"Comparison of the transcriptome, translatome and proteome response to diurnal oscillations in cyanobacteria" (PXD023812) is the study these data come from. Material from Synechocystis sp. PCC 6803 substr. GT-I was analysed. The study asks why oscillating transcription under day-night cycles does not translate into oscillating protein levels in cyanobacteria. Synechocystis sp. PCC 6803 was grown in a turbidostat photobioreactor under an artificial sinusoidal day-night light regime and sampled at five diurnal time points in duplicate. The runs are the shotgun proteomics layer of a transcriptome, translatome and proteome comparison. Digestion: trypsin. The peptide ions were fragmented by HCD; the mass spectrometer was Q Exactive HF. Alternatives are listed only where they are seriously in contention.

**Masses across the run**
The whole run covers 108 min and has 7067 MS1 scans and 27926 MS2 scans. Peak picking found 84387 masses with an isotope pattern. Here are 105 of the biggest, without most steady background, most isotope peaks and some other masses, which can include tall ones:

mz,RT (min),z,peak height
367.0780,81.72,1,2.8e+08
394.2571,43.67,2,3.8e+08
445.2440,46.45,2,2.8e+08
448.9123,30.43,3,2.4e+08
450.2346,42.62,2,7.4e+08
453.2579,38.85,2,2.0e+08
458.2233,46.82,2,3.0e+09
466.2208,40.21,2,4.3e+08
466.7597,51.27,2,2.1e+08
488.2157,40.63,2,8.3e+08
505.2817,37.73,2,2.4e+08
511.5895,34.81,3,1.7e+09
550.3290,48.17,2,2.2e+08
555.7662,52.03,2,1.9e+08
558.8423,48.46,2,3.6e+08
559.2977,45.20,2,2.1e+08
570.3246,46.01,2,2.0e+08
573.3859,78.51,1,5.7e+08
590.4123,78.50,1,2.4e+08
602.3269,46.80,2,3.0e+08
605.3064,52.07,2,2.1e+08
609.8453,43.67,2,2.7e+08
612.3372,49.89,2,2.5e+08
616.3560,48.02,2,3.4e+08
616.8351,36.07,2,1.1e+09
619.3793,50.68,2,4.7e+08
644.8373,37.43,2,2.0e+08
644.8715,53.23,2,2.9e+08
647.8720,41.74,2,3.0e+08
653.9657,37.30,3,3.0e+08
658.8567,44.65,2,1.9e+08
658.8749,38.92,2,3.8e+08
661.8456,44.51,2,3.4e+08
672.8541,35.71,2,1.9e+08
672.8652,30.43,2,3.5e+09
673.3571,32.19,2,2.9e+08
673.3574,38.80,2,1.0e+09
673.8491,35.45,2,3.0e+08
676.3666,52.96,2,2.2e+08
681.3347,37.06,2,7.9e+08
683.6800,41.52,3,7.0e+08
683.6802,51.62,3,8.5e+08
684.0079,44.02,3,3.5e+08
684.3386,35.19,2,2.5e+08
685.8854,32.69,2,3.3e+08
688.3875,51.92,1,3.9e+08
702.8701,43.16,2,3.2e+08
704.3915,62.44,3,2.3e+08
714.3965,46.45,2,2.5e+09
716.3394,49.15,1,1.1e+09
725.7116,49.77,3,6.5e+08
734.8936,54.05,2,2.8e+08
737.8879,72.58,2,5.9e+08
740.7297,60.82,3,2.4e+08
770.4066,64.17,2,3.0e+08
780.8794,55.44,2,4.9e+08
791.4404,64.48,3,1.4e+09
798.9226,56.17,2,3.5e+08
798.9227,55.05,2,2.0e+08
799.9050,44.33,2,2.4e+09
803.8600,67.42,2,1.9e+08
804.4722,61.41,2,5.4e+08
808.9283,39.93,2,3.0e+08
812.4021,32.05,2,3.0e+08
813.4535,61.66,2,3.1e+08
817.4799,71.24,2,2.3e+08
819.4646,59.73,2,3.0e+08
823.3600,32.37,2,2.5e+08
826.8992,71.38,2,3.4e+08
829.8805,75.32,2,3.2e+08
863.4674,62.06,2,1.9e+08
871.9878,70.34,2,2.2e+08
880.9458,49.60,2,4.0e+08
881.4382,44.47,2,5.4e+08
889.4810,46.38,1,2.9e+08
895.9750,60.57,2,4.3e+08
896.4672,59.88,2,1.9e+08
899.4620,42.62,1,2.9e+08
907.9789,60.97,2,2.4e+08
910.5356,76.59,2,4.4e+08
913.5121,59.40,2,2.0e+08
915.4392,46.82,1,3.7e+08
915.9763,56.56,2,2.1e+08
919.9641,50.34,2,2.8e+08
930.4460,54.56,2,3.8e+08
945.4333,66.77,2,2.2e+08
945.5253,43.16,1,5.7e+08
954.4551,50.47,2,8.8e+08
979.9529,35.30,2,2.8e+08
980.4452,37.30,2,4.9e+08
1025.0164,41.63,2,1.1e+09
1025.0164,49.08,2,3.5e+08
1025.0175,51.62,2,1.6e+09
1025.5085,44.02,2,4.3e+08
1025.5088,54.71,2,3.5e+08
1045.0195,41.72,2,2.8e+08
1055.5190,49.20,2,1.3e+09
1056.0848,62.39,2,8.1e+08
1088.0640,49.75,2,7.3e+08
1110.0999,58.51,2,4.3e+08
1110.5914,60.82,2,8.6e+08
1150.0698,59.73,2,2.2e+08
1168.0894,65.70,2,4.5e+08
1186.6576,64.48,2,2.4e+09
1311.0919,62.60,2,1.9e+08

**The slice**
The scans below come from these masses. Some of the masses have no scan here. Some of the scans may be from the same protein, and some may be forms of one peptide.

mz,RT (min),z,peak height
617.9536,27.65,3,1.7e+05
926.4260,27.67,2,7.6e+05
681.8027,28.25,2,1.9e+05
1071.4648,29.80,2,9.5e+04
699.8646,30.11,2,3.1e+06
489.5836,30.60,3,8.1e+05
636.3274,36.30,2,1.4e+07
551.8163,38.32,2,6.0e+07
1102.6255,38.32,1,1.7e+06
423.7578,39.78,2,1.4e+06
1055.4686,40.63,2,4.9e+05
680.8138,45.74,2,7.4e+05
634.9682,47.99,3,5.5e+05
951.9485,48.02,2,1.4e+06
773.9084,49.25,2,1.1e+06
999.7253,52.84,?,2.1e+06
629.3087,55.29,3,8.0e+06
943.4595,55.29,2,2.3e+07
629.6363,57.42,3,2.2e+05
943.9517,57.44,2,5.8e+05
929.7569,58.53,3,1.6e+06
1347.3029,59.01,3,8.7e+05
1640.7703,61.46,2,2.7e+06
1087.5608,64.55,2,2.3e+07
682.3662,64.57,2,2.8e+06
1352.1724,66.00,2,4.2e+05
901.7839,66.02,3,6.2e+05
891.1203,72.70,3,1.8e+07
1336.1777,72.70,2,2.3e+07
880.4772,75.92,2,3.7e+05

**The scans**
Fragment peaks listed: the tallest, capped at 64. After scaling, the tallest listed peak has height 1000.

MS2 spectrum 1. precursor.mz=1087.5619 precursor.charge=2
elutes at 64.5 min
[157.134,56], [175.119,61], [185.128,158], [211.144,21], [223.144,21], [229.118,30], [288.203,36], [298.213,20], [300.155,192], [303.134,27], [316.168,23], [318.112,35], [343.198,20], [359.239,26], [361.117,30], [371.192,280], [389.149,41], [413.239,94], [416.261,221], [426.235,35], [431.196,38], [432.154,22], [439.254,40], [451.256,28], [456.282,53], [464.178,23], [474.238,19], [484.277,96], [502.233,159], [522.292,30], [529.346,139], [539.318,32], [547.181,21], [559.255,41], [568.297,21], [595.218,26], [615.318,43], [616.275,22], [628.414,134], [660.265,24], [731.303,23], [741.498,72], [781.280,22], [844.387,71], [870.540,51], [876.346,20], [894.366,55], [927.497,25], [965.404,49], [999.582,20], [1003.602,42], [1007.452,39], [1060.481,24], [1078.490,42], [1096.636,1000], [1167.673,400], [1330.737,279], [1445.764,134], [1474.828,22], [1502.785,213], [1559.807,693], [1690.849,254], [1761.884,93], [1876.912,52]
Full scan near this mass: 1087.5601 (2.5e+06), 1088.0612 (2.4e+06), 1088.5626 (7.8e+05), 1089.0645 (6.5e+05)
Ranking:
1. IALDAMGGDYAPEEIVIGAIR (99%)
Source protein: Phosphate acyltransferase (plsX, P73950)
Assignments: 157.134 is a2, 175.119 is y1, 185.128 is b2, 229.118 is internal LD, 288.203 is y2, 298.213 is b3, 300.155 is internal ALD, 318.112 is internal DAM, 359.239 is y3, 361.117 is internal MGGD, 371.192 is internal ALDA, 413.239 is b4, 416.261 is y4, 431.196 is internal LDAM, 456.282 is a5, 484.277 is b5, 529.346 is y5, 568.297 is internal PEEIV, 615.318 is b6, 628.414 is y6, 741.498 is y7, 844.387 is b9, 870.540 is y8, 999.582 is y9, 1007.452 is b10, 1060.481 is b11-H2O, 1078.490 is b11, 1096.636 is y10, 1167.673 is y11, 1330.737 is y12, 1445.764 is y13, 1502.785 is y14, 1559.807 is y15, 1690.849 is y16, 1761.884 is y17, 1876.912 is y18

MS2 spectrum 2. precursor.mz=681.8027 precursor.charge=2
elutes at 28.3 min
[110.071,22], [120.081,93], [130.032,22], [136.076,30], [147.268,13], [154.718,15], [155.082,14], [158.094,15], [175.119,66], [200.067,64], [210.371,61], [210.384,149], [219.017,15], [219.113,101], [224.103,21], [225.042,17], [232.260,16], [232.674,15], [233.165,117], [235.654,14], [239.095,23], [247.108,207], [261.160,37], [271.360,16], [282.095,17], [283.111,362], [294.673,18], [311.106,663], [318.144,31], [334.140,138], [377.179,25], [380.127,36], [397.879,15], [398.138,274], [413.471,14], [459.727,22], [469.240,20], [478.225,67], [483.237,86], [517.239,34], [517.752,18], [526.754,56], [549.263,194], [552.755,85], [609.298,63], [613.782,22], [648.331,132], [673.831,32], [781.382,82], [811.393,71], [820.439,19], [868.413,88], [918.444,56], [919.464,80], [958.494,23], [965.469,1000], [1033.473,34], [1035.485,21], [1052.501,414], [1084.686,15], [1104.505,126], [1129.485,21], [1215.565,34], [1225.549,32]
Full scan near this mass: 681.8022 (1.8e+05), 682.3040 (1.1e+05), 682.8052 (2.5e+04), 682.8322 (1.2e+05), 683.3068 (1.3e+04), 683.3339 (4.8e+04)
Ranking:
1. M[Oxidation]YSPGYVATS[Formyl]SR (45%)
2. M[Oxidation]YSPGYVATSS[Formyl]R (45%)
Localization is not certain.
Source protein: Ferredoxin--NADP reductase (petH, Q55318)
Assignments, taking the likeliest candidate: 136.076 is Imm-Y, 155.082 is internal PG, 158.094 is y1-NH3, 175.119 is y1, 247.108 is b2-CH4SO, 283.111 is a2, 311.106 is b2, 318.144 is internal PGY, 334.140 is b3-CH4SO, 377.179 is y3, 380.127 is b3-H2O, 398.138 is b3, 478.225 is y4, 483.237 is y9++, 517.752 is y10-H2O++, 526.754 is y10++, 549.263 is y5, 648.331 is y6, 811.393 is y7, 868.413 is y8, 965.469 is y9, 1052.501 is y10, 1215.565 is y11

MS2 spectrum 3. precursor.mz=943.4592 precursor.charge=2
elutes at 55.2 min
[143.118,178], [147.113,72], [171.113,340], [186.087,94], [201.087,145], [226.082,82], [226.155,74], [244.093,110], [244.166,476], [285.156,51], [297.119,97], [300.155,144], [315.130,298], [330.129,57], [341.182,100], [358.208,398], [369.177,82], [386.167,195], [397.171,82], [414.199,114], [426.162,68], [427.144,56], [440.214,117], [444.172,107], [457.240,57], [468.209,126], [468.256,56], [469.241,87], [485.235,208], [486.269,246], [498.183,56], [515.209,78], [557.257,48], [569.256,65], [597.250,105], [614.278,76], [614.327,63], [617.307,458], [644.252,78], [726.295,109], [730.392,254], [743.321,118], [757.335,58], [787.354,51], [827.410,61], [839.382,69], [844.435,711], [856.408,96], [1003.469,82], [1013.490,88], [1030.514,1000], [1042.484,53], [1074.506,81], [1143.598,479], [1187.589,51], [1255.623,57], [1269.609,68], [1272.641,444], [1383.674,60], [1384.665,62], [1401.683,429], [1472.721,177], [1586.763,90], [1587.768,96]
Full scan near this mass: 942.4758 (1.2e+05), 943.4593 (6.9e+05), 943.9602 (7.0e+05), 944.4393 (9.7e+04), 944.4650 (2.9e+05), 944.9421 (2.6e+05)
Ranking:
1. VAENAEELWNLMQNPK (99%)
Source protein: Ferredoxin--NADP reductase (petH, Q55318)
Assignments: 143.118 is a2, 147.113 is y1, 171.113 is b2, 186.087 is internal NA, 201.087 is internal AE, 226.082 is internal EN-H2O, 226.155 is y2-H2O, 244.093 is internal EN, 244.166 is y2, 297.119 is internal AEN-H2O, 300.155 is b3, 315.130 is internal AEN, 330.129 is internal AEE, 341.182 is y3-NH3, 358.208 is y3, 386.167 is internal AENA, 397.171 is b4-NH3, 414.199 is b4, 444.172 is internal ENAE, 457.240 is a5, 468.209 is b5-NH3, 468.256 is y4-H2O, 469.241 is y4-NH3, 485.235 is b5, 486.269 is y4, 597.250 is b6-NH3, 614.278 is b6, 617.307 is y5, 726.295 is b7-NH3, 730.392 is y6, 743.321 is b7, 827.410 is y7-NH3, 839.382 is b8-NH3, 844.435 is y7, 856.408 is b8, 1013.490 is y8-NH3, 1030.514 is y8, 1042.484 is b9, 1143.598 is y9, 1255.623 is y10-NH3, 1269.609 is b11, 1272.641 is y10, 1383.674 is y11-H2O, 1384.665 is y11-NH3, 1401.683 is y11, 1472.721 is y12, 1586.763 is y13, 1587.768 is y13 iso1

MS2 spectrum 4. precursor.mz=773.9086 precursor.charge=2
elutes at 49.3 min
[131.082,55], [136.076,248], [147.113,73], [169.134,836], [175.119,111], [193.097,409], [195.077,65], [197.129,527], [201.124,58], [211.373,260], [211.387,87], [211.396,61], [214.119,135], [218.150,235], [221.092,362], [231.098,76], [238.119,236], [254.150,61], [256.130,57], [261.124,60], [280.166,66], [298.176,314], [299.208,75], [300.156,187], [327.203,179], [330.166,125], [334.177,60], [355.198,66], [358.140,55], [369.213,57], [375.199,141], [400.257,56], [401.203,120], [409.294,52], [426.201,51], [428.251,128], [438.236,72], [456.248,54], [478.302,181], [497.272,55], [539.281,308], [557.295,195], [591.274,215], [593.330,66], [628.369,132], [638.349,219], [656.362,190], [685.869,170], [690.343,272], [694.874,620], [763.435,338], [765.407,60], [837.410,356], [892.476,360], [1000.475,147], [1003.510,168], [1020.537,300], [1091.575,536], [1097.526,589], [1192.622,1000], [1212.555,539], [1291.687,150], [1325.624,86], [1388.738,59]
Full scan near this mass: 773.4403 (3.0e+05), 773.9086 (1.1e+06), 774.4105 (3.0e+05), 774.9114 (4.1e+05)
Ranking:
1. GTPVTAQEGLDFLAK (99%)
Source protein: Slr1032 protein (slr1032, P73142)
Assignments: 131.082 is a2, 147.113 is y1, 201.124 is y2-NH3, 218.150 is y2, 238.119 is b3-H2O, 256.130 is b3, 280.166 is internal TPV-H2O, 298.176 is internal TPV, 300.156 is internal EGL, 327.203 is a4, 355.198 is b4, 369.213 is internal PVTA, 428.251 is a5, 438.236 is b5-H2O, 456.248 is b5, 478.302 is y4, 497.272 is internal PVTAQ, 593.330 is y5, 685.869 is y13-H2O++, 694.874 is y13++, 763.435 is y7, 892.476 is y8, 1003.510 is y9-NH3, 1020.537 is y9, 1091.575 is y10, 1192.622 is y11, 1291.687 is y12, 1388.738 is y13

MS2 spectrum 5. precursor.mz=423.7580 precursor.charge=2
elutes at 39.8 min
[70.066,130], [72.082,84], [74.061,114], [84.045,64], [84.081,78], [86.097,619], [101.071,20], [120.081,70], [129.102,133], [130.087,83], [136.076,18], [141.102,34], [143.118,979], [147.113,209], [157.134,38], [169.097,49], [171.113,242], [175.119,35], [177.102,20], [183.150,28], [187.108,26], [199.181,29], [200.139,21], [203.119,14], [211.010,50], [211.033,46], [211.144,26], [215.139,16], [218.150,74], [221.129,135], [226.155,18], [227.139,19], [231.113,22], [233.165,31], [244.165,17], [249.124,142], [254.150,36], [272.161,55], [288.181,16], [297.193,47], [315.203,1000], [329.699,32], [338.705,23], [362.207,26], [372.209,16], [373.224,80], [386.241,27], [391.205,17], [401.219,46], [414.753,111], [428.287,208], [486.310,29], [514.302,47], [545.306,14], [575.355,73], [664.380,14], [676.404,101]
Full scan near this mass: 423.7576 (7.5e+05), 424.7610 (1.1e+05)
Ranking:
1. GLTFIPAK (99%)
Source protein: Slr1032 protein (slr1032, P73142)
Assignments: 70.066 is Imm-P, 74.061 is Imm-T, 84.081 is Imm-K-NH3, 86.097 is Imm-L/I, 120.081 is Imm-F, 129.102 is y1-H2O, 130.087 is y1-NH3, 141.102 is internal PA-CO, 143.118 is a2, 147.113 is y1, 169.097 is internal PA, 171.113 is b2, 183.150 is internal IP-CO, 200.139 is y2-H2O, 211.144 is internal IP, 215.139 is internal LT, 218.150 is y2, 221.129 is internal TF-CO, 231.113 is internal TF-H2O, 244.165 is a3, 249.124 is internal TF, 254.150 is b3-H2O, 272.161 is b3, 288.181 is y5++, 297.193 is y3-H2O, 315.203 is y3, 329.699 is y6-H2O++, 338.705 is y6++, 362.207 is internal LTF, 386.241 is y7-H2O++, 401.219 is b4-H2O, 414.753 is precursor-H2O++, 428.287 is y4, 514.302 is b5-H2O, 575.355 is y5, 676.404 is y6

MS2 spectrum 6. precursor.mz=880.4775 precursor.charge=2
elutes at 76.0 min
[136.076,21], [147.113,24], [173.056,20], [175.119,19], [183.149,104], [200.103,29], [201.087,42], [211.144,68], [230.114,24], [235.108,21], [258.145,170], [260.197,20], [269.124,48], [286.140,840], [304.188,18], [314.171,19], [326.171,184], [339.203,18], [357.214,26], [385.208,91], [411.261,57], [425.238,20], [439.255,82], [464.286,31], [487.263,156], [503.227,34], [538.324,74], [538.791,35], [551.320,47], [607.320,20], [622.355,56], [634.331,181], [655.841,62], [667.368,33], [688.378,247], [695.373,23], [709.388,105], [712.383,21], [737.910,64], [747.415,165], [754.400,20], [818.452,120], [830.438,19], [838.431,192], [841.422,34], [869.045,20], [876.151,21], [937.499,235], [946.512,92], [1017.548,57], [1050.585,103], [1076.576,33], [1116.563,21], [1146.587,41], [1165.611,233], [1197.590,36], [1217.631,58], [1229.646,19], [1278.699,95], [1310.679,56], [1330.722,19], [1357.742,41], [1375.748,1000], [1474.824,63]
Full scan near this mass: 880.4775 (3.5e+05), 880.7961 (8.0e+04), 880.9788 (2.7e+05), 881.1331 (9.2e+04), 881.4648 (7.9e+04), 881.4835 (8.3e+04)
Ranking:
1. DGIVPLDIVESASGFLK (99%)
Source protein: Uncharacterized protein sll0335 (sll0335, Q55587)
Assignments: 147.113 is y1, 173.056 is b2, 183.149 is internal PL-CO, 211.144 is internal PL, 258.145 is a3, 260.197 is y2, 286.140 is b3, 326.171 is internal PLD, 357.214 is a4, 385.208 is b4, 425.238 is internal VPLD, 439.255 is internal PLDI, 464.286 is y4, 538.324 is internal PLDIV, 551.320 is y5, 622.355 is y6, 667.368 is internal PLDIVE, 688.378 is y13++, 709.388 is y7, 737.910 is y14++, 838.431 is y8, 937.499 is y9, 1050.585 is y10, 1165.611 is y11, 1278.699 is y12, 1357.742 is y13-H2O, 1375.748 is y13, 1474.824 is y14

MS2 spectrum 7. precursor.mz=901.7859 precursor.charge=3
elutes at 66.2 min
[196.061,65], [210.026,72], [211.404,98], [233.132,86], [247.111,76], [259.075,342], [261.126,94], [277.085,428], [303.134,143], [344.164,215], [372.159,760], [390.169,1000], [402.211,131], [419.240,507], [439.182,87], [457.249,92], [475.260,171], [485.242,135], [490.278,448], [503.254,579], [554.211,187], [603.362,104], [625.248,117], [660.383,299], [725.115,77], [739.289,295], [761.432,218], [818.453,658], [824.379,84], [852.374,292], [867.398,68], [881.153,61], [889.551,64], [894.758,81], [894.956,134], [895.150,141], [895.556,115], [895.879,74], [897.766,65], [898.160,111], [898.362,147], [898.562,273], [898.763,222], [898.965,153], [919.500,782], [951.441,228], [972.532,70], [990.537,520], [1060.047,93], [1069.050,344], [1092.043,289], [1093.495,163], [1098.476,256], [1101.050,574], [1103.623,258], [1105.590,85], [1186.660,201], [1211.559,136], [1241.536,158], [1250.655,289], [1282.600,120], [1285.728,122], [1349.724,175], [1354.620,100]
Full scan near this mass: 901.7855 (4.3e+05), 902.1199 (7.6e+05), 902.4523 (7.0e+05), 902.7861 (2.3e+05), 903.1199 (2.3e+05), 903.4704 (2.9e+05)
Ranking:
1. EM[Oxidation]LLPPDEDANIVM[Oxidation]LATGTGIAPFR (99%)
Source protein: Ferredoxin--NADP reductase (petH, Q55318)
Assignments: 233.132 is internal M[Oxidation]L-CO, 247.111 is internal VM[Oxidation], 259.075 is b2-H2O, 261.126 is internal M[Oxidation]L, 277.085 is b2, 372.159 is b3-H2O, 390.169 is b3, 402.211 is y3-NH3, 419.240 is y3, 439.182 is internal PPDE, 475.260 is a4, 485.242 is b4-H2O, 490.278 is y4, 503.254 is b4, 554.211 is internal PPDED, 603.362 is y5, 625.248 is internal PPDEDA, 660.383 is y6, 761.432 is y7, 818.453 is y8, 919.500 is y9, 972.532 is y10-H2O, 990.537 is y10, 1069.050 is y21-CH4SO++, 1092.043 is y21-H2O++, 1101.050 is y21++, 1103.623 is y11, 1186.660 is y12-CH4SO, 1241.536 is b11, 1250.655 is y12, 1285.728 is y13-CH4SO, 1349.724 is y13, 1354.620 is b12

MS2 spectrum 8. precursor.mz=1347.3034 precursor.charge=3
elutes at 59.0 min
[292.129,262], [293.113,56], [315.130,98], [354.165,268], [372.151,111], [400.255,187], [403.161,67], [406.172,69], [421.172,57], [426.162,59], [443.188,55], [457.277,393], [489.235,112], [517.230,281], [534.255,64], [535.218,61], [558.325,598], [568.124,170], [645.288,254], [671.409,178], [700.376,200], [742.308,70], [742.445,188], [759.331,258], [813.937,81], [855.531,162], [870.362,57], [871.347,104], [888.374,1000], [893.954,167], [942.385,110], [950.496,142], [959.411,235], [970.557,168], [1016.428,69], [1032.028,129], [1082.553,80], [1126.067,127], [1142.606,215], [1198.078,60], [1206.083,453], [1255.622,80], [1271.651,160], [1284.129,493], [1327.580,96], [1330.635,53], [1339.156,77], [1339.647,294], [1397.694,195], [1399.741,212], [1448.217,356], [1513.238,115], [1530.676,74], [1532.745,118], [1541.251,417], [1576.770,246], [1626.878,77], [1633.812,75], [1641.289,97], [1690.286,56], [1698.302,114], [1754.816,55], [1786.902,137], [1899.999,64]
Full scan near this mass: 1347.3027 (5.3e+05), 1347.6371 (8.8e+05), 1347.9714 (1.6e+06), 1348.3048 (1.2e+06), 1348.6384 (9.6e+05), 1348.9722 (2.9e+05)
Ranking:
1. [Gln->pyro-Glu]-QLEYQNEAGETVQGVC[Carbamidomethyl]STYLC[Carbamidomethyl]NIKEGDDIAITGPVGK (99%)
Source protein: Ferredoxin--NADP reductase (petH, Q55318)
Assignments: 292.129 is internal YQ, 293.113 is internal EY, 315.130 is internal NEA, 354.165 is b3, 372.151 is internal QNE, 400.255 is y4, 403.161 is internal EYQ-H2O, 406.172 is internal YQN, 421.172 is internal EYQ, 443.188 is internal QNEA, 457.277 is y5, 489.235 is a4, 517.230 is b4, 534.255 is internal LEYQ, 535.218 is internal EYQN, 558.325 is y6, 645.288 is b5, 671.409 is y7, 700.376 is y14++, 742.308 is b6-NH3, 742.445 is y8, 759.331 is b6, 813.937 is y16++, 855.531 is y9, 870.362 is b7-H2O, 871.347 is b7-NH3, 888.374 is b7, 893.954 is y17++, 942.385 is b8-NH3, 950.496 is y18++, 959.411 is b8, 970.557 is y10, 1016.428 is b9, 1032.028 is y19++, 1082.553 is y20++, 1126.067 is y21++, 1142.606 is y12, 1206.083 is y22++, 1255.622 is y23++, 1271.651 is y13, 1284.129 is y24++, 1327.580 is b12-H2O, 1339.156 is y25-H2O++, 1339.647 is y25-NH3++, 1397.694 is y26++, 1399.741 is y14, 1448.217 is y27++, 1530.676 is b14, 1532.745 is y29-NH3++, 1541.251 is y29++, 1576.770 is y30++, 1626.878 is y16, 1641.289 is y31++, 1698.302 is y32++, 1786.902 is y17, 1899.999 is y18

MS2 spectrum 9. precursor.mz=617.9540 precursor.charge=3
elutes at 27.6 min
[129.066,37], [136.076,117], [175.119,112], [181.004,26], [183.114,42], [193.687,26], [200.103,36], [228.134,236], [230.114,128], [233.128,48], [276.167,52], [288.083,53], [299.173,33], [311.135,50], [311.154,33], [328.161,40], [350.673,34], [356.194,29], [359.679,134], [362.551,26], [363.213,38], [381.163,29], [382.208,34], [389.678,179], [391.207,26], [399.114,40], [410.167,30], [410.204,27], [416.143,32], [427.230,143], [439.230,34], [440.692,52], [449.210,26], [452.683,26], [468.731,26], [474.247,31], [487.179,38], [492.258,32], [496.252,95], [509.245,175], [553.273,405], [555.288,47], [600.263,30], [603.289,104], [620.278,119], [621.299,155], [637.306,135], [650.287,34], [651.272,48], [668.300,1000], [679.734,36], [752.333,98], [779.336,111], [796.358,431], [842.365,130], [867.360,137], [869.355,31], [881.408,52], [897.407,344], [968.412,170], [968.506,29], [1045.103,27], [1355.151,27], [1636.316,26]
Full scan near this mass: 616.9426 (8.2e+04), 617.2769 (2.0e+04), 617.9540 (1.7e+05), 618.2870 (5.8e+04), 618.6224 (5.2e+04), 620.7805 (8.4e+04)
Ranking:
1. GAVQAQGDDITQN[Deamidated]GGYTR (99%)
Source protein: Slr1032 protein (slr1032, P73142)
Assignments: 129.066 is b2, 136.076 is Imm-Y, 175.119 is y1, 200.103 is internal QA, 228.134 is b3, 230.114 is internal TQ, 276.167 is y2, 288.083 is internal GDD, 299.173 is internal AVQ, 328.161 is internal QAQ, 356.194 is b4, 389.678 is y7-H2O++, 410.204 is b5-NH3, 416.143 is internal QGDD, 427.230 is b5, 439.230 is y3, 440.692 is y8-NH3++, 449.210 is y8++, 496.252 is y4, 553.273 is y5, 555.288 is b6, 650.287 is y6-H2O, 651.272 is y6-NH3, 668.300 is y6, 779.336 is y7-NH3, 796.358 is y7, 842.365 is b9, 897.407 is y8

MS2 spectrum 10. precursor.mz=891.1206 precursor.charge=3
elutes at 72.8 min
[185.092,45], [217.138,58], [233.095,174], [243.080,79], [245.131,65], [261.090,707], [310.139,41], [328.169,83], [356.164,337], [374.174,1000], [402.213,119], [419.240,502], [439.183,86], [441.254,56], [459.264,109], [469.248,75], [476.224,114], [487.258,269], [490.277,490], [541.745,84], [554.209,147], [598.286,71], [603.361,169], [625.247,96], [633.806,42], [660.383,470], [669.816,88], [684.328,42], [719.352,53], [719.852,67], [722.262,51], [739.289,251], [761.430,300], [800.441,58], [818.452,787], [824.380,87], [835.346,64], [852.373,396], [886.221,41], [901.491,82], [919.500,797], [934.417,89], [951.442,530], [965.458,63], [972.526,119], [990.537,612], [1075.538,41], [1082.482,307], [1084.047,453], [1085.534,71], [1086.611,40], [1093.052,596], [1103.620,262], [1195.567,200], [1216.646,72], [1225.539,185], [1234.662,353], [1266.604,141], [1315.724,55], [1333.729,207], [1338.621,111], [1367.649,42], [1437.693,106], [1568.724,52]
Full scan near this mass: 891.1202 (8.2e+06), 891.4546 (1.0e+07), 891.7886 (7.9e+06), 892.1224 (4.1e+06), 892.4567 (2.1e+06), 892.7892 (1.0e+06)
Compared with scan 7, the neutral mass is about 32.00 Da lighter. Shared peaks include scan 7's y4, y5, y6, y7, y8, y9, y10 and y11.
Ranking:
1. EMLLPPDEDANIVMLATGTGIAPFR (99%)
Source protein: Ferredoxin--NADP reductase (petH, Q55318)
Assignments: 217.138 is internal ML-CO, 233.095 is a2, 243.080 is b2-H2O, 245.131 is internal ML, 261.090 is b2, 310.139 is internal PPD, 356.164 is b3-H2O, 374.174 is b3, 402.213 is y3-NH3, 419.240 is y3, 439.183 is internal PPDE, 459.264 is a4, 469.248 is b4-H2O, 487.258 is b4, 490.277 is y4, 554.209 is internal PPDED, 603.361 is y5, 625.247 is internal PPDEDA, 660.383 is y6, 761.430 is y7, 800.441 is y8-H2O, 818.452 is y8, 901.491 is y9-H2O, 919.500 is y9, 972.526 is y10-H2O, 990.537 is y10, 1084.047 is y21-H2O++, 1093.052 is y21++, 1103.620 is y11, 1216.646 is y12-H2O, 1225.539 is b11, 1234.662 is y12, 1315.724 is y13-H2O, 1333.729 is y13, 1338.621 is b12, 1437.693 is b13, 1568.724 is b14

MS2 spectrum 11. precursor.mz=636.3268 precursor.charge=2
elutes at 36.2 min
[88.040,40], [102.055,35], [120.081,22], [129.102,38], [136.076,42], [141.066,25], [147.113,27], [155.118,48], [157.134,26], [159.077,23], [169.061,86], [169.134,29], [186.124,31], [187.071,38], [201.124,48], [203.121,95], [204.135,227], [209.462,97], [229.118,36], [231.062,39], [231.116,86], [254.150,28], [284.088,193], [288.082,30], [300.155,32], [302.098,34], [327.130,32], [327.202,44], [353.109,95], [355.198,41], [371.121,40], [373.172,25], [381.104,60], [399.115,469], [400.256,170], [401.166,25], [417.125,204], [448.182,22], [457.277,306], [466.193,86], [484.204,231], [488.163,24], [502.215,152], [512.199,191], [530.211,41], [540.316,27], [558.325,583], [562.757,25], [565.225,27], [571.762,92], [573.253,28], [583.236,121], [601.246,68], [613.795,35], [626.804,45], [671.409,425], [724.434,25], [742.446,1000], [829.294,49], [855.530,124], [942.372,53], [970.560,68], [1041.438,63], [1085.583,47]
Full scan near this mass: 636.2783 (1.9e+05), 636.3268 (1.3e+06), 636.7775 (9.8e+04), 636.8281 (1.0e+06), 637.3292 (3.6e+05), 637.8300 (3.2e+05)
Compared with scan 8, the neutral mass is about 2768.25 Da lighter. The peaks in common include scan 8's y4, y5, y6, y7, y8, y9 and y10.
Ranking:
1. EGDDIAITGPVGK (99%)
Source protein: Ferredoxin--NADP reductase (petH, Q55318)
Assignments: 88.040 is Imm-D, 102.055 is a1, 129.102 is y1-H2O, 147.113 is y1, 159.077 is a2, 169.061 is b2-H2O, 186.124 is y2-H2O, 187.071 is b2, 201.124 is internal DI-CO, 204.135 is y2, 229.118 is internal DI, 231.062 is internal DD, 254.150 is internal GPV, 284.088 is b3-H2O, 288.082 is internal GDD, 300.155 is internal DIA, 302.098 is b3, 327.202 is y7-H2O++, 355.198 is internal TGPV, 399.115 is b4-H2O, 400.256 is y4, 401.166 is internal GDDI, 417.125 is b4, 457.277 is y5, 502.215 is a5, 512.199 is b5-H2O, 530.211 is b5, 540.316 is y6-H2O, 558.325 is y6, 573.253 is a6, 583.236 is b6-H2O, 601.246 is b6, 671.409 is y7, 724.434 is y8-H2O, 742.446 is y8, 855.530 is y9, 970.560 is y10, 1085.583 is y11

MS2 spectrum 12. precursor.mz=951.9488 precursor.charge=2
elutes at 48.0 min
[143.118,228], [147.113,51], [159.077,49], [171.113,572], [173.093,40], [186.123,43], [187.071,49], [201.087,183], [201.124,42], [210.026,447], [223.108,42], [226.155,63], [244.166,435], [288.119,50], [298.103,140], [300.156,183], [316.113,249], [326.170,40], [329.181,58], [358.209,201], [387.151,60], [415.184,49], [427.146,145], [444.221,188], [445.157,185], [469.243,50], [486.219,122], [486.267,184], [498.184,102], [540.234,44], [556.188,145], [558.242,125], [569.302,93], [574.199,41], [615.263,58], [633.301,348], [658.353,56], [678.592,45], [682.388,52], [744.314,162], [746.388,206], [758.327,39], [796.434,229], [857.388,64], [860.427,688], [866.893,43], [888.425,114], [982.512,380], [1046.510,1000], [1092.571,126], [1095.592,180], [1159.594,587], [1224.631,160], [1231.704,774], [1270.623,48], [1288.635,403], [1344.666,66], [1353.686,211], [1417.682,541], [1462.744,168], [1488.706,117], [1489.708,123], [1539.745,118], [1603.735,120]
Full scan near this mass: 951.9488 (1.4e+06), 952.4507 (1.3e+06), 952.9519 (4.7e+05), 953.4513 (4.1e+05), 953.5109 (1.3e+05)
Compared with scan 3, the neutral mass is about 16.98 Da heavier. Recurring here: that scan's b2, b3, y1, y2, y3 and y4. Moved by the same mass: scan 3's y13 to 1603.735.
Ranking:
1. VAEN[Deamidated]AEELWNLM[Oxidation]QNPK (99%)
Source protein: Ferredoxin--NADP reductase (petH, Q55318)
Assignments: 143.118 is a2, 147.113 is y1, 159.077 is internal N[Deamidated]A-CO, 171.113 is b2, 173.093 is internal AE-CO, 187.071 is internal N[Deamidated]A, 201.087 is internal AE, 226.155 is y2-H2O, 244.166 is y2, 298.103 is internal AEN[Deamidated]-H2O, 300.156 is b3, 316.113 is internal AEN[Deamidated], 358.209 is y3, 387.151 is internal AEN[Deamidated]A, 415.184 is b4, 445.157 is internal EN[Deamidated]AE, 469.243 is y4-NH3, 486.219 is b5, 486.267 is y4, 569.302 is y5-CH4SO, 615.263 is b6, 633.301 is y5, 682.388 is y6-CH4SO, 746.388 is y6, 796.434 is y7-CH4SO, 857.388 is b8, 860.427 is y7, 866.893 is y14++, 982.512 is y8-CH4SO, 1046.510 is y8, 1095.592 is y9-CH4SO, 1159.594 is y9, 1224.631 is y10-CH4SO, 1270.623 is y10-H2O, 1288.635 is y10, 1353.686 is y11-CH4SO, 1417.682 is y11, 1488.706 is y12, 1489.708 is y12 iso1, 1539.745 is y13-CH4SO, 1603.735 is y13

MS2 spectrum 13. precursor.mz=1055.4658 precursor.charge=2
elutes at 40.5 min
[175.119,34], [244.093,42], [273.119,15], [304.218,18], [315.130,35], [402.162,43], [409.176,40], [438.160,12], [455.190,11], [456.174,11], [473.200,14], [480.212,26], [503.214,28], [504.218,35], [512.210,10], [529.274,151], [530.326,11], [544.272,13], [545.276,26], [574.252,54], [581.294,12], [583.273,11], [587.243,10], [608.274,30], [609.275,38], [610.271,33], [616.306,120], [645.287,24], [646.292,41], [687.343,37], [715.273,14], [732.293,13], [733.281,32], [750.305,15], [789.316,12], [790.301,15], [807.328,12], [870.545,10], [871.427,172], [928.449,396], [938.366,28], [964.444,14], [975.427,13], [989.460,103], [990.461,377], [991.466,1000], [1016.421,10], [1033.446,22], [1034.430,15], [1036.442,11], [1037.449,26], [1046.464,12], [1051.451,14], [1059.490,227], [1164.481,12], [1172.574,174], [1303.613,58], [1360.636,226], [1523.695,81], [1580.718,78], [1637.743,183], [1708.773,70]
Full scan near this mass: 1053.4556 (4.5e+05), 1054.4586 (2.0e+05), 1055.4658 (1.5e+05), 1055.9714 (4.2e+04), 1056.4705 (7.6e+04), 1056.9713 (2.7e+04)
Ranking:
1. SANEAGGYGMLMGPSASPQER (99%)
Source protein: Uncharacterized protein sll0335 (sll0335, Q55587)
Assignments: 175.119 is y1, 244.093 is internal NE, 273.119 is b3, 315.130 is internal ANE, 402.162 is b4, 455.190 is b5-H2O, 456.174 is b5-NH3, 473.200 is b5, 512.210 is b6-H2O, 529.274 is y4, 587.243 is b7, 616.306 is y5, 687.343 is y6, 732.293 is b8-H2O, 733.281 is b8-NH3, 750.305 is b8, 789.316 is b9-H2O, 790.301 is b9-NH3, 807.328 is b9, 871.427 is y8, 928.449 is y9, 938.366 is b10, 1033.446 is b11-H2O, 1034.430 is b11-NH3, 1046.464 is precursor-H2O++, 1051.451 is b11, 1059.490 is y10, 1164.481 is b12-H2O, 1172.574 is y11, 1303.613 is y12, 1360.636 is y13, 1523.695 is y14, 1580.718 is y15, 1637.743 is y16, 1708.773 is y17

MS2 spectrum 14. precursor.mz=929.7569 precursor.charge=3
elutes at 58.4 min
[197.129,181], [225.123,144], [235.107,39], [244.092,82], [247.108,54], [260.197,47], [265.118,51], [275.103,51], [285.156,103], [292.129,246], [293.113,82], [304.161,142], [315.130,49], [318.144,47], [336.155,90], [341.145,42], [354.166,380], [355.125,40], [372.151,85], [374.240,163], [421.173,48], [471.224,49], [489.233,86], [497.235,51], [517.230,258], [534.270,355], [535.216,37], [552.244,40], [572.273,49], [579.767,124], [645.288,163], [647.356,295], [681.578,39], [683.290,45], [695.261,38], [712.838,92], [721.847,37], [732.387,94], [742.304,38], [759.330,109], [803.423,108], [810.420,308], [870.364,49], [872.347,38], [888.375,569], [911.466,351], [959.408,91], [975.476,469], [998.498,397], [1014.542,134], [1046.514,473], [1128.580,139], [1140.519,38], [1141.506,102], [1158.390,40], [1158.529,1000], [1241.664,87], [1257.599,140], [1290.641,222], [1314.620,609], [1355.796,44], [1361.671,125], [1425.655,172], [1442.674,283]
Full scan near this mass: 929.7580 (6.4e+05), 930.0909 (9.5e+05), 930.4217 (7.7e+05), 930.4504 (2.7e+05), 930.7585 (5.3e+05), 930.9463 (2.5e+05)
Against scan 8, this peptide measures about 1252.64 Da lighter. The peaks in common include scan 8's b3, b4, b5, b6, b7 and b8. Moved by the same mass, divided by the ion's charge: that scan's y16 to 374.240 (y3 here), y17 to 534.270 (y4 here), y18 to 647.356 (y5 here), y22++ to 579.767 (y9++ here).
Ranking:
1. [Gln->pyro-Glu]-QLEYQNEAGETVQGVC[Carbamidomethyl]STYLC[Carbamidomethyl]NIK (99%)
Source protein: Ferredoxin--NADP reductase (petH, Q55318)
Assignments: 197.129 is a2, 225.123 is b2, 244.092 is internal NE, 247.108 is internal TY-H2O, 260.197 is y2, 265.118 is internal TY, 275.103 is internal EY-H2O, 285.156 is internal VQG, 292.129 is internal YQ, 293.113 is internal EY, 315.130 is internal NEA, 336.155 is b3-H2O, 354.166 is b3, 372.151 is internal QNE, 374.240 is y3, 421.173 is internal EYQ, 489.233 is a4, 517.230 is b4, 534.270 is y4, 535.216 is internal EYQN, 579.767 is y9++, 645.288 is b5, 647.356 is y5, 712.838 is y12-H2O++, 721.847 is y12++, 742.304 is b6-NH3, 759.330 is b6, 810.420 is y6, 870.364 is b7-H2O, 888.375 is b7, 911.466 is y7, 959.408 is b8, 998.498 is y8, 1140.519 is y9-H2O, 1141.506 is y9-NH3, 1158.529 is y9, 1257.599 is y10, 1314.620 is y11, 1425.655 is y12-NH3, 1442.674 is y12
Looks chimeric with: YATYAMLAGDASILDER [z=2] - 235.107 is b2, 304.161 is y2, 732.387 is y6, 803.423 is y7, 975.476 is y9, 1046.514 is y10, 1290.641 is y12, 1361.671 is y13

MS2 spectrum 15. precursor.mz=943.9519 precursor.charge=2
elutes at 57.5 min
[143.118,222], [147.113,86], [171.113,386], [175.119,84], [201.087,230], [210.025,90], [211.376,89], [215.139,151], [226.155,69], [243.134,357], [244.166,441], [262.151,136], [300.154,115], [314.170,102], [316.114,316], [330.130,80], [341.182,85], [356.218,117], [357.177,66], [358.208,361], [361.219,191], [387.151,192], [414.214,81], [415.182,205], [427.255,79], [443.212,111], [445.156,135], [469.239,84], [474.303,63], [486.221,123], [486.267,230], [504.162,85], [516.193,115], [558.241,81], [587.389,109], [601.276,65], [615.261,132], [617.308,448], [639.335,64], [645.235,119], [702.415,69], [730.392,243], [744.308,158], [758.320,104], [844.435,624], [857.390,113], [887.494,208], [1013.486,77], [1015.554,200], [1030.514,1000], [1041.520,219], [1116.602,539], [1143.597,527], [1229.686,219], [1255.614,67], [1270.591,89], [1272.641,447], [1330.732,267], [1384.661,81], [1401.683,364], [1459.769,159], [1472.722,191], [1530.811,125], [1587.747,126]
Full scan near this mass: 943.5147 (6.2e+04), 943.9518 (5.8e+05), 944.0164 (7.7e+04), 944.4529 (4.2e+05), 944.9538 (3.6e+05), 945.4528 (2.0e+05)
Compared with scan 3, the neutral mass is about 0.99 Da heavier. The peaks in common include scan 3's y5, y6, y7, y8, y9, y10, y11 and y12. Moved by the same mass: that scan's b4 to 415.182, b5 to 486.221, b6 to 615.261, b7 to 744.308, b8 to 857.390.
Ranking:
1. VAEN[Deamidated]AEELWNLMQNPK (99%)
Source protein: Ferredoxin--NADP reductase (petH, Q55318)
Assignments: 143.118 is a2, 147.113 is y1, 171.113 is b2, 201.087 is internal AE, 215.139 is internal EL-CO, 226.155 is y2-H2O, 243.134 is internal EL, 244.166 is y2, 300.154 is b3, 316.114 is internal AEN[Deamidated], 330.130 is internal AEE, 341.182 is y3-NH3, 358.208 is y3, 387.151 is internal AEN[Deamidated]A, 414.214 is internal LWN, 415.182 is b4, 443.212 is internal AEEL, 445.156 is internal EN[Deamidated]AE, 469.239 is y4-NH3, 486.221 is b5, 486.267 is y4, 615.261 is b6, 617.308 is y5, 730.392 is y6, 744.308 is b7, 844.435 is y7, 857.390 is b8, 1013.486 is y8-NH3, 1030.514 is y8, 1143.597 is y9, 1255.614 is y10-NH3, 1270.591 is b11, 1272.641 is y10, 1384.661 is y11-NH3, 1401.683 is y11, 1472.722 is y12, 1587.747 is y13

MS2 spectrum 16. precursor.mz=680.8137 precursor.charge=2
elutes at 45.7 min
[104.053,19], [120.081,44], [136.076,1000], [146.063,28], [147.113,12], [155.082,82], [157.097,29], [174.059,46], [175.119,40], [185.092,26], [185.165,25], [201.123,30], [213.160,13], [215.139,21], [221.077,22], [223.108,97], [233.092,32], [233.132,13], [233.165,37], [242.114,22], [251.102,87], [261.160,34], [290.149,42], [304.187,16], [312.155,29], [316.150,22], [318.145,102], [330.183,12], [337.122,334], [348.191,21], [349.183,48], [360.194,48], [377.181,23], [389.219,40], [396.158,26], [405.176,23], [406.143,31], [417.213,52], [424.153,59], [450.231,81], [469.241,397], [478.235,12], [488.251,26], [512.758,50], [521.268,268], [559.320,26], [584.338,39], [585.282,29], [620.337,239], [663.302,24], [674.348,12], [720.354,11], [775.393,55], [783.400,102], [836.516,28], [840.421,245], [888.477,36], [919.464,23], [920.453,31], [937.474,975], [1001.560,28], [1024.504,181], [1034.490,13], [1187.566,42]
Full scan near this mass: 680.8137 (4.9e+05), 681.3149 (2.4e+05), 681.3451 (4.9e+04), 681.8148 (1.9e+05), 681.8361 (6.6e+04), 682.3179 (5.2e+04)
Ranking:
1. [Acetyl]-MYSPGYVATSSR (99%)
Source protein: Ferredoxin--NADP reductase (petH, Q55318)
Assignments: 104.053 is Imm-M, 136.076 is Imm-Y, 146.063 is a1, 155.082 is internal PG, 157.097 is internal SP-CO, 174.059 is b1, 175.119 is y1, 185.092 is internal SP, 223.108 is internal YS-CO, 233.092 is internal YS-H2O, 242.114 is internal SPG, 251.102 is internal YS, 318.145 is internal PGY, 337.122 is b2, 349.183 is y3, 396.158 is a3, 405.176 is internal YSPG, 406.143 is b3-H2O, 417.213 is internal PGYV, 424.153 is b3, 450.231 is y4, 469.241 is y9++, 488.251 is internal PGYVA, 512.758 is y10++, 521.268 is y5, 585.282 is y11-H2O++, 620.337 is y6, 783.400 is y7, 840.421 is y8, 919.464 is y9-H2O, 920.453 is y9-NH3, 937.474 is y9, 1024.504 is y10, 1187.566 is y11

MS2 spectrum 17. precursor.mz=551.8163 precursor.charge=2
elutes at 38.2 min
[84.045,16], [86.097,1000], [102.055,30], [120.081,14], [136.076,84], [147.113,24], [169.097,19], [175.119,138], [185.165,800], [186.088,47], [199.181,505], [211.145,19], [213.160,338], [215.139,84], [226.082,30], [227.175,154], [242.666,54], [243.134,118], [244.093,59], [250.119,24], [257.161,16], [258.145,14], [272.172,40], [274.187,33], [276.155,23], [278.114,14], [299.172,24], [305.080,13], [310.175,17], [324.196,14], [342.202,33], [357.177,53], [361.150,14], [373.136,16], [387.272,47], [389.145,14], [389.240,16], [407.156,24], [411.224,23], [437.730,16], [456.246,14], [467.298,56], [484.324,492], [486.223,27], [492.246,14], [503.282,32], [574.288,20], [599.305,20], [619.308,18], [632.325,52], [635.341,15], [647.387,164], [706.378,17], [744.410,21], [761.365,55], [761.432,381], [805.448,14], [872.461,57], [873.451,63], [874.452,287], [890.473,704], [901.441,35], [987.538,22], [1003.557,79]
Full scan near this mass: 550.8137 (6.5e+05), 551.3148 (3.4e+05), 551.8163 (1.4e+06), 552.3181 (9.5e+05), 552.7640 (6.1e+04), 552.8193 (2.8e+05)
Ranking:
1. VLENYPLVR (99%)
Source protein: Ferredoxin--NADP reductase (petH, Q55318)
Assignments: 84.045 is Imm-E-H2O, 86.097 is Imm-L/I, 102.055 is Imm-E, 136.076 is Imm-Y, 175.119 is y1, 185.165 is a2, 211.145 is internal PL, 213.160 is b2, 215.139 is internal LE-CO, 226.082 is internal EN-H2O, 242.666 is y4++, 243.134 is internal LE, 244.093 is internal EN, 250.119 is internal NY-CO, 257.161 is y2-NH3, 274.187 is y2, 278.114 is internal NY, 324.196 is y5++, 342.202 is b3, 357.177 is internal LEN, 387.272 is y3, 389.145 is internal ENY-H2O, 407.156 is internal ENY, 456.246 is b4, 467.298 is y4-NH3, 484.324 is y4, 619.308 is b5, 647.387 is y5, 744.410 is y6-NH3, 761.432 is y6, 872.461 is y7-H2O, 873.451 is y7-NH3, 890.473 is y7, 1003.557 is y8

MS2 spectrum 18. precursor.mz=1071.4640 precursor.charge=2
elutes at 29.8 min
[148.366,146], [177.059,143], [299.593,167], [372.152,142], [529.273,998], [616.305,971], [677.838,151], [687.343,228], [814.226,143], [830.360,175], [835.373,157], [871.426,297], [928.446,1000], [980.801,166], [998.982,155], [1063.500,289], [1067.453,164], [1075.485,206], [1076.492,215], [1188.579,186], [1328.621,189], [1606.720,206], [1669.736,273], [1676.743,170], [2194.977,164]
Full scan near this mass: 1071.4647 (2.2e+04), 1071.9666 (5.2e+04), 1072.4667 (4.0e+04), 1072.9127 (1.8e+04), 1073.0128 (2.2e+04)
Relative to scan 13, the neutral mass is about 32.00 Da heavier. Shared peaks include scan 13's y4, y5, y6, y8 and y9. Moved by the same mass: that scan's y16 to 1669.736.
Ranking:
1. SANEAGGYGM[Oxidation]LM[Oxidation]GPSASPQER (90%)
Source protein: Uncharacterized protein sll0335 (sll0335, Q55587)
Assignments: 372.152 is internal NEAG, 529.273 is y4, 616.305 is y5, 687.343 is y6, 835.373 is y16++, 871.426 is y8, 928.446 is y9, 1067.453 is b11, 1075.485 is y10, 1076.492 is y10 iso1, 1188.579 is y11, 1328.621 is y13-CH4SO, 1669.736 is y16

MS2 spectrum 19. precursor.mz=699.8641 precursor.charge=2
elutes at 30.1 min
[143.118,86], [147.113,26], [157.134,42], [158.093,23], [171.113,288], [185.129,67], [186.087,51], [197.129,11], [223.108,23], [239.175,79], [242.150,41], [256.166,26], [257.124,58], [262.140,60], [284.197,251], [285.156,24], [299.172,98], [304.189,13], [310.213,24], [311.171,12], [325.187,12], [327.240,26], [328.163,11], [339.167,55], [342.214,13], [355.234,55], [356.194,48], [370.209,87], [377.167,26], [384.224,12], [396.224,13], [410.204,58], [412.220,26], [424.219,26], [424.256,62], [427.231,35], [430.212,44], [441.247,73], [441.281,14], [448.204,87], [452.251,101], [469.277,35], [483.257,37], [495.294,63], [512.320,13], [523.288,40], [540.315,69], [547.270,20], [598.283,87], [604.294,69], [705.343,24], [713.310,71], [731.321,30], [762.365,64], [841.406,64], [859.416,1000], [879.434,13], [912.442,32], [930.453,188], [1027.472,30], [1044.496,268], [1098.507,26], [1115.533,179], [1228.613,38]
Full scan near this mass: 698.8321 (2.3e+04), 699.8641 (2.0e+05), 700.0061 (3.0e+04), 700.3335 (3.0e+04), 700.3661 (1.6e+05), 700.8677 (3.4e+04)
Ranking:
1. VALANAPGTGVADDK (99%)
Source protein: Uncharacterized protein sll0335 (sll0335, Q55587)
Assignments: 143.118 is a2, 147.113 is y1, 157.134 is internal AL-CO, 158.093 is internal AN-CO, 171.113 is b2, 185.129 is internal AL, 186.087 is internal AN, 256.166 is internal ALA, 257.124 is internal ANA, 262.140 is y2, 284.197 is b3, 299.172 is internal LAN, 327.240 is a4, 355.234 is b4, 370.209 is internal ALAN, 377.167 is y3, 412.220 is internal PGTGV, 430.212 is y9++, 441.281 is a5, 448.204 is y4, 452.251 is b5-NH3, 469.277 is b5, 483.257 is internal PGTGVA, 512.320 is a6, 523.288 is b6-NH3, 540.315 is b6, 547.270 is y5, 604.294 is y6, 705.343 is y7, 762.365 is y8, 841.406 is y9-H2O, 859.416 is y9, 912.442 is y10-H2O, 930.453 is y10, 1027.472 is y11-NH3, 1044.496 is y11, 1098.507 is y12-NH3, 1115.533 is y12, 1228.613 is y13

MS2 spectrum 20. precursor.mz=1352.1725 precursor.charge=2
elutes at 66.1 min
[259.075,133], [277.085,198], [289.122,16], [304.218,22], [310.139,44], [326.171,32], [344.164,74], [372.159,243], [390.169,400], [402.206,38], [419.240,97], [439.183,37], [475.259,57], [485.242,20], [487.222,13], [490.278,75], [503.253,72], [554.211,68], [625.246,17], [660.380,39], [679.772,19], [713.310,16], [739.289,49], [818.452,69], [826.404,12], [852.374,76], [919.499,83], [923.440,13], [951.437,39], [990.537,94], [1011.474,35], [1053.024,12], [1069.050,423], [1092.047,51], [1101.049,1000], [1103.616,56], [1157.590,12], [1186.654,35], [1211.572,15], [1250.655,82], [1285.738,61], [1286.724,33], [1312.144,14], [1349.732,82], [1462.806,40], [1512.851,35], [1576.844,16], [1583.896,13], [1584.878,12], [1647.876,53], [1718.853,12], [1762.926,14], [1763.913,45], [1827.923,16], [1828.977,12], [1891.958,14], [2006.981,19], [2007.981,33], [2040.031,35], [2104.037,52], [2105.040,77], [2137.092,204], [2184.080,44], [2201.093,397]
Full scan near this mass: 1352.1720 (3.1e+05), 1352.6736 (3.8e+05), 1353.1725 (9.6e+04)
Same neutral mass as scan 7, in a different charge state and at about the same time. Shared peaks include scan 7's y6, y8, y9, y10, y11, y12, y13 and y21++.
Ranking:
1. EM[Oxidation]LLPPDEDANIVM[Oxidation]LATGTGIAPFR (99%)
Source protein: Ferredoxin--NADP reductase (petH, Q55318)
Assignments: 259.075 is b2-H2O, 277.085 is b2, 310.139 is internal PPD, 326.171 is b3-CH4SO, 372.159 is b3-H2O, 390.169 is b3, 419.240 is y3, 439.183 is internal PPDE, 475.259 is a4, 485.242 is b4-H2O, 490.278 is y4, 503.253 is b4, 554.211 is internal PPDED, 625.246 is internal PPDEDA, 660.380 is y6, 818.452 is y8, 919.499 is y9, 990.537 is y10, 1069.050 is y21-CH4SO++, 1092.047 is y21-H2O++, 1101.049 is y21++, 1103.616 is y11, 1157.590 is y22++, 1186.654 is y12-CH4SO, 1250.655 is y12, 1349.732 is y13, 1462.806 is y14, 1512.851 is y15-CH4SO, 1576.844 is y15, 1583.896 is y16-CH4SO, 1647.876 is y16, 1762.926 is y17, 1891.958 is y18, 2006.981 is y19, 2007.981 is y19 iso1, 2040.031 is y20-CH4SO, 2104.037 is y20, 2105.040 is y20 iso1, 2137.092 is y21-CH4SO, 2184.080 is y21-NH3, 2201.093 is y21

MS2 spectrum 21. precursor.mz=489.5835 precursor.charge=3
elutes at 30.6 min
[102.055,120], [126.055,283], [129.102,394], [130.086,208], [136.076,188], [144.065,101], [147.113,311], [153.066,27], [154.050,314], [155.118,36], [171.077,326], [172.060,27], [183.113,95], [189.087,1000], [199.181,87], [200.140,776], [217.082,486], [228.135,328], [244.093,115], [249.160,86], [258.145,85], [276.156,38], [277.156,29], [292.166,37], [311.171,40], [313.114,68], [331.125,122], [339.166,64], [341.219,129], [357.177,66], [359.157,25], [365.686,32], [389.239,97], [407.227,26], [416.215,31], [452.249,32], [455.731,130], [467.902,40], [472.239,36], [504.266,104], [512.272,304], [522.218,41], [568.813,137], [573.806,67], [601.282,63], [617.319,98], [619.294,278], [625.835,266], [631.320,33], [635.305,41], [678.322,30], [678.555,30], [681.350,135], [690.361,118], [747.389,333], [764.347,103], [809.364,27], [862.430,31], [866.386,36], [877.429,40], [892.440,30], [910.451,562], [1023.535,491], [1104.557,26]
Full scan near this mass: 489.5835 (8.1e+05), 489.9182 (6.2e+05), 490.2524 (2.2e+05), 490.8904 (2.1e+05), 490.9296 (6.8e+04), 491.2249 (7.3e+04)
Ranking:
1. SENILYKDDLEK (99%)
Source protein: Ferredoxin--NADP reductase (petH, Q55318)
Assignments: 102.055 is Imm-E, 129.102 is y1-H2O, 130.086 is y1-NH3, 136.076 is Imm-Y, 147.113 is y1, 189.087 is a2, 200.140 is internal NI-CO, 217.082 is b2, 228.135 is internal NI, 244.093 is internal EN, 249.160 is internal LY-CO, 258.145 is y2-H2O, 276.156 is y2, 277.156 is internal LY, 292.166 is internal YK, 313.114 is b3-H2O, 331.125 is b3, 339.166 is internal ENI-H2O, 341.219 is internal NIL, 357.177 is internal ENI, 359.157 is internal KDD, 365.686 is y6-NH3++, 389.239 is y3, 416.215 is b7-NH3++, 455.731 is y7++, 472.239 is internal KDDL, 504.266 is y4, 512.272 is y8++, 522.218 is internal YKDD, 568.813 is y9++, 601.282 is y5-H2O, 617.319 is y10-NH3++, 619.294 is y5, 625.835 is y10++, 681.350 is y11-H2O++, 690.361 is y11++, 747.389 is y6, 892.440 is y7-H2O, 910.451 is y7, 1023.535 is y8

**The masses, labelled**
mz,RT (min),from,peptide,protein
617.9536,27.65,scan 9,GAVQAQGDDITQN[Deamidated]GGYTR,Slr1032 protein (P73142)
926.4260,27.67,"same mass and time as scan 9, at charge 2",GAVQAQGDDITQN[Deamidated]GGYTR,Slr1032 protein (P73142)
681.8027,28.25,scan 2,M[Oxidation]YSPGYVATS[Formyl]SR (site uncertain),petH
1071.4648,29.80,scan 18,SANEAGGYGM[Oxidation]LM[Oxidation]GPSASPQER,sll0335
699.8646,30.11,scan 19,VALANAPGTGVADDK,sll0335
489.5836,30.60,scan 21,SENILYKDDLEK,petH
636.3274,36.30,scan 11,EGDDIAITGPVGK,petH
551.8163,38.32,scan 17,VLENYPLVR,petH
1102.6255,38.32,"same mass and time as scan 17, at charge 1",VLENYPLVR,petH
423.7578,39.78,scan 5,GLTFIPAK,Slr1032 protein (P73142)
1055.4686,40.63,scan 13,SANEAGGYGMLMGPSASPQER,sll0335
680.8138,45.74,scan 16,[Acetyl]-MYSPGYVATSSR,petH
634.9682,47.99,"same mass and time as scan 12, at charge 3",VAEN[Deamidated]AEELWNLM[Oxidation]QNPK,petH
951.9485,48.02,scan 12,VAEN[Deamidated]AEELWNLM[Oxidation]QNPK,petH
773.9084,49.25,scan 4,GTPVTAQEGLDFLAK,Slr1032 protein (P73142)
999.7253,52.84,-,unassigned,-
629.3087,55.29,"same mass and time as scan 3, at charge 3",VAENAEELWNLMQNPK,petH
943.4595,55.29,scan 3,VAENAEELWNLMQNPK,petH
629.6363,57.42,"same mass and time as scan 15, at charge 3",VAEN[Deamidated]AEELWNLMQNPK,petH
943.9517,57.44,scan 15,VAEN[Deamidated]AEELWNLMQNPK,petH
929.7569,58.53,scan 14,[Gln->pyro-Glu]-QLEYQNEAGETVQGVC[Carbamidomethyl]STYLC[Carbamidomethyl]NIK,petH
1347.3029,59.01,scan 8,[Gln->pyro-Glu]-QLEYQNEAGETVQGVC[Carbamidomethyl]STYLC[Carbamidomethyl]NIKEGDDIAITGPVGK,petH
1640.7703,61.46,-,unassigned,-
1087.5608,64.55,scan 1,IALDAMGGDYAPEEIVIGAIR,plsX
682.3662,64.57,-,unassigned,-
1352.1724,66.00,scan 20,EM[Oxidation]LLPPDEDANIVM[Oxidation]LATGTGIAPFR,petH
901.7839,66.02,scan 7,EM[Oxidation]LLPPDEDANIVM[Oxidation]LATGTGIAPFR,petH
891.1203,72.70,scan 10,EMLLPPDEDANIVMLATGTGIAPFR,petH
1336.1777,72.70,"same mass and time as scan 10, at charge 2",EMLLPPDEDANIVMLATGTGIAPFR,petH
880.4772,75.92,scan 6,DGIVPLDIVESASGFLK,sll0335

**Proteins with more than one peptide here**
- Scans 2, 3, 7, 8, 10, 11, 12, 14, 15, 16, 17, 20 and 21: 8 peptides of Ferredoxin--NADP reductase (petH, Q55318). These scans cover residues 1-12, 140-148, 216-277, 306-317 and 350-365 of its 413 residues.
- Scans 4, 5 and 9: 3 peptides of Slr1032 protein (slr1032, P73142). These scans cover residues 10-27, 32-46 and 107-114 of its 117 residues.
- Scans 6, 13, 18 and 19: 3 peptides of Uncharacterized protein sll0335 (sll0335, Q55587). These scans cover residues 116-132, 310-324 and 372-392 of its 481 residues.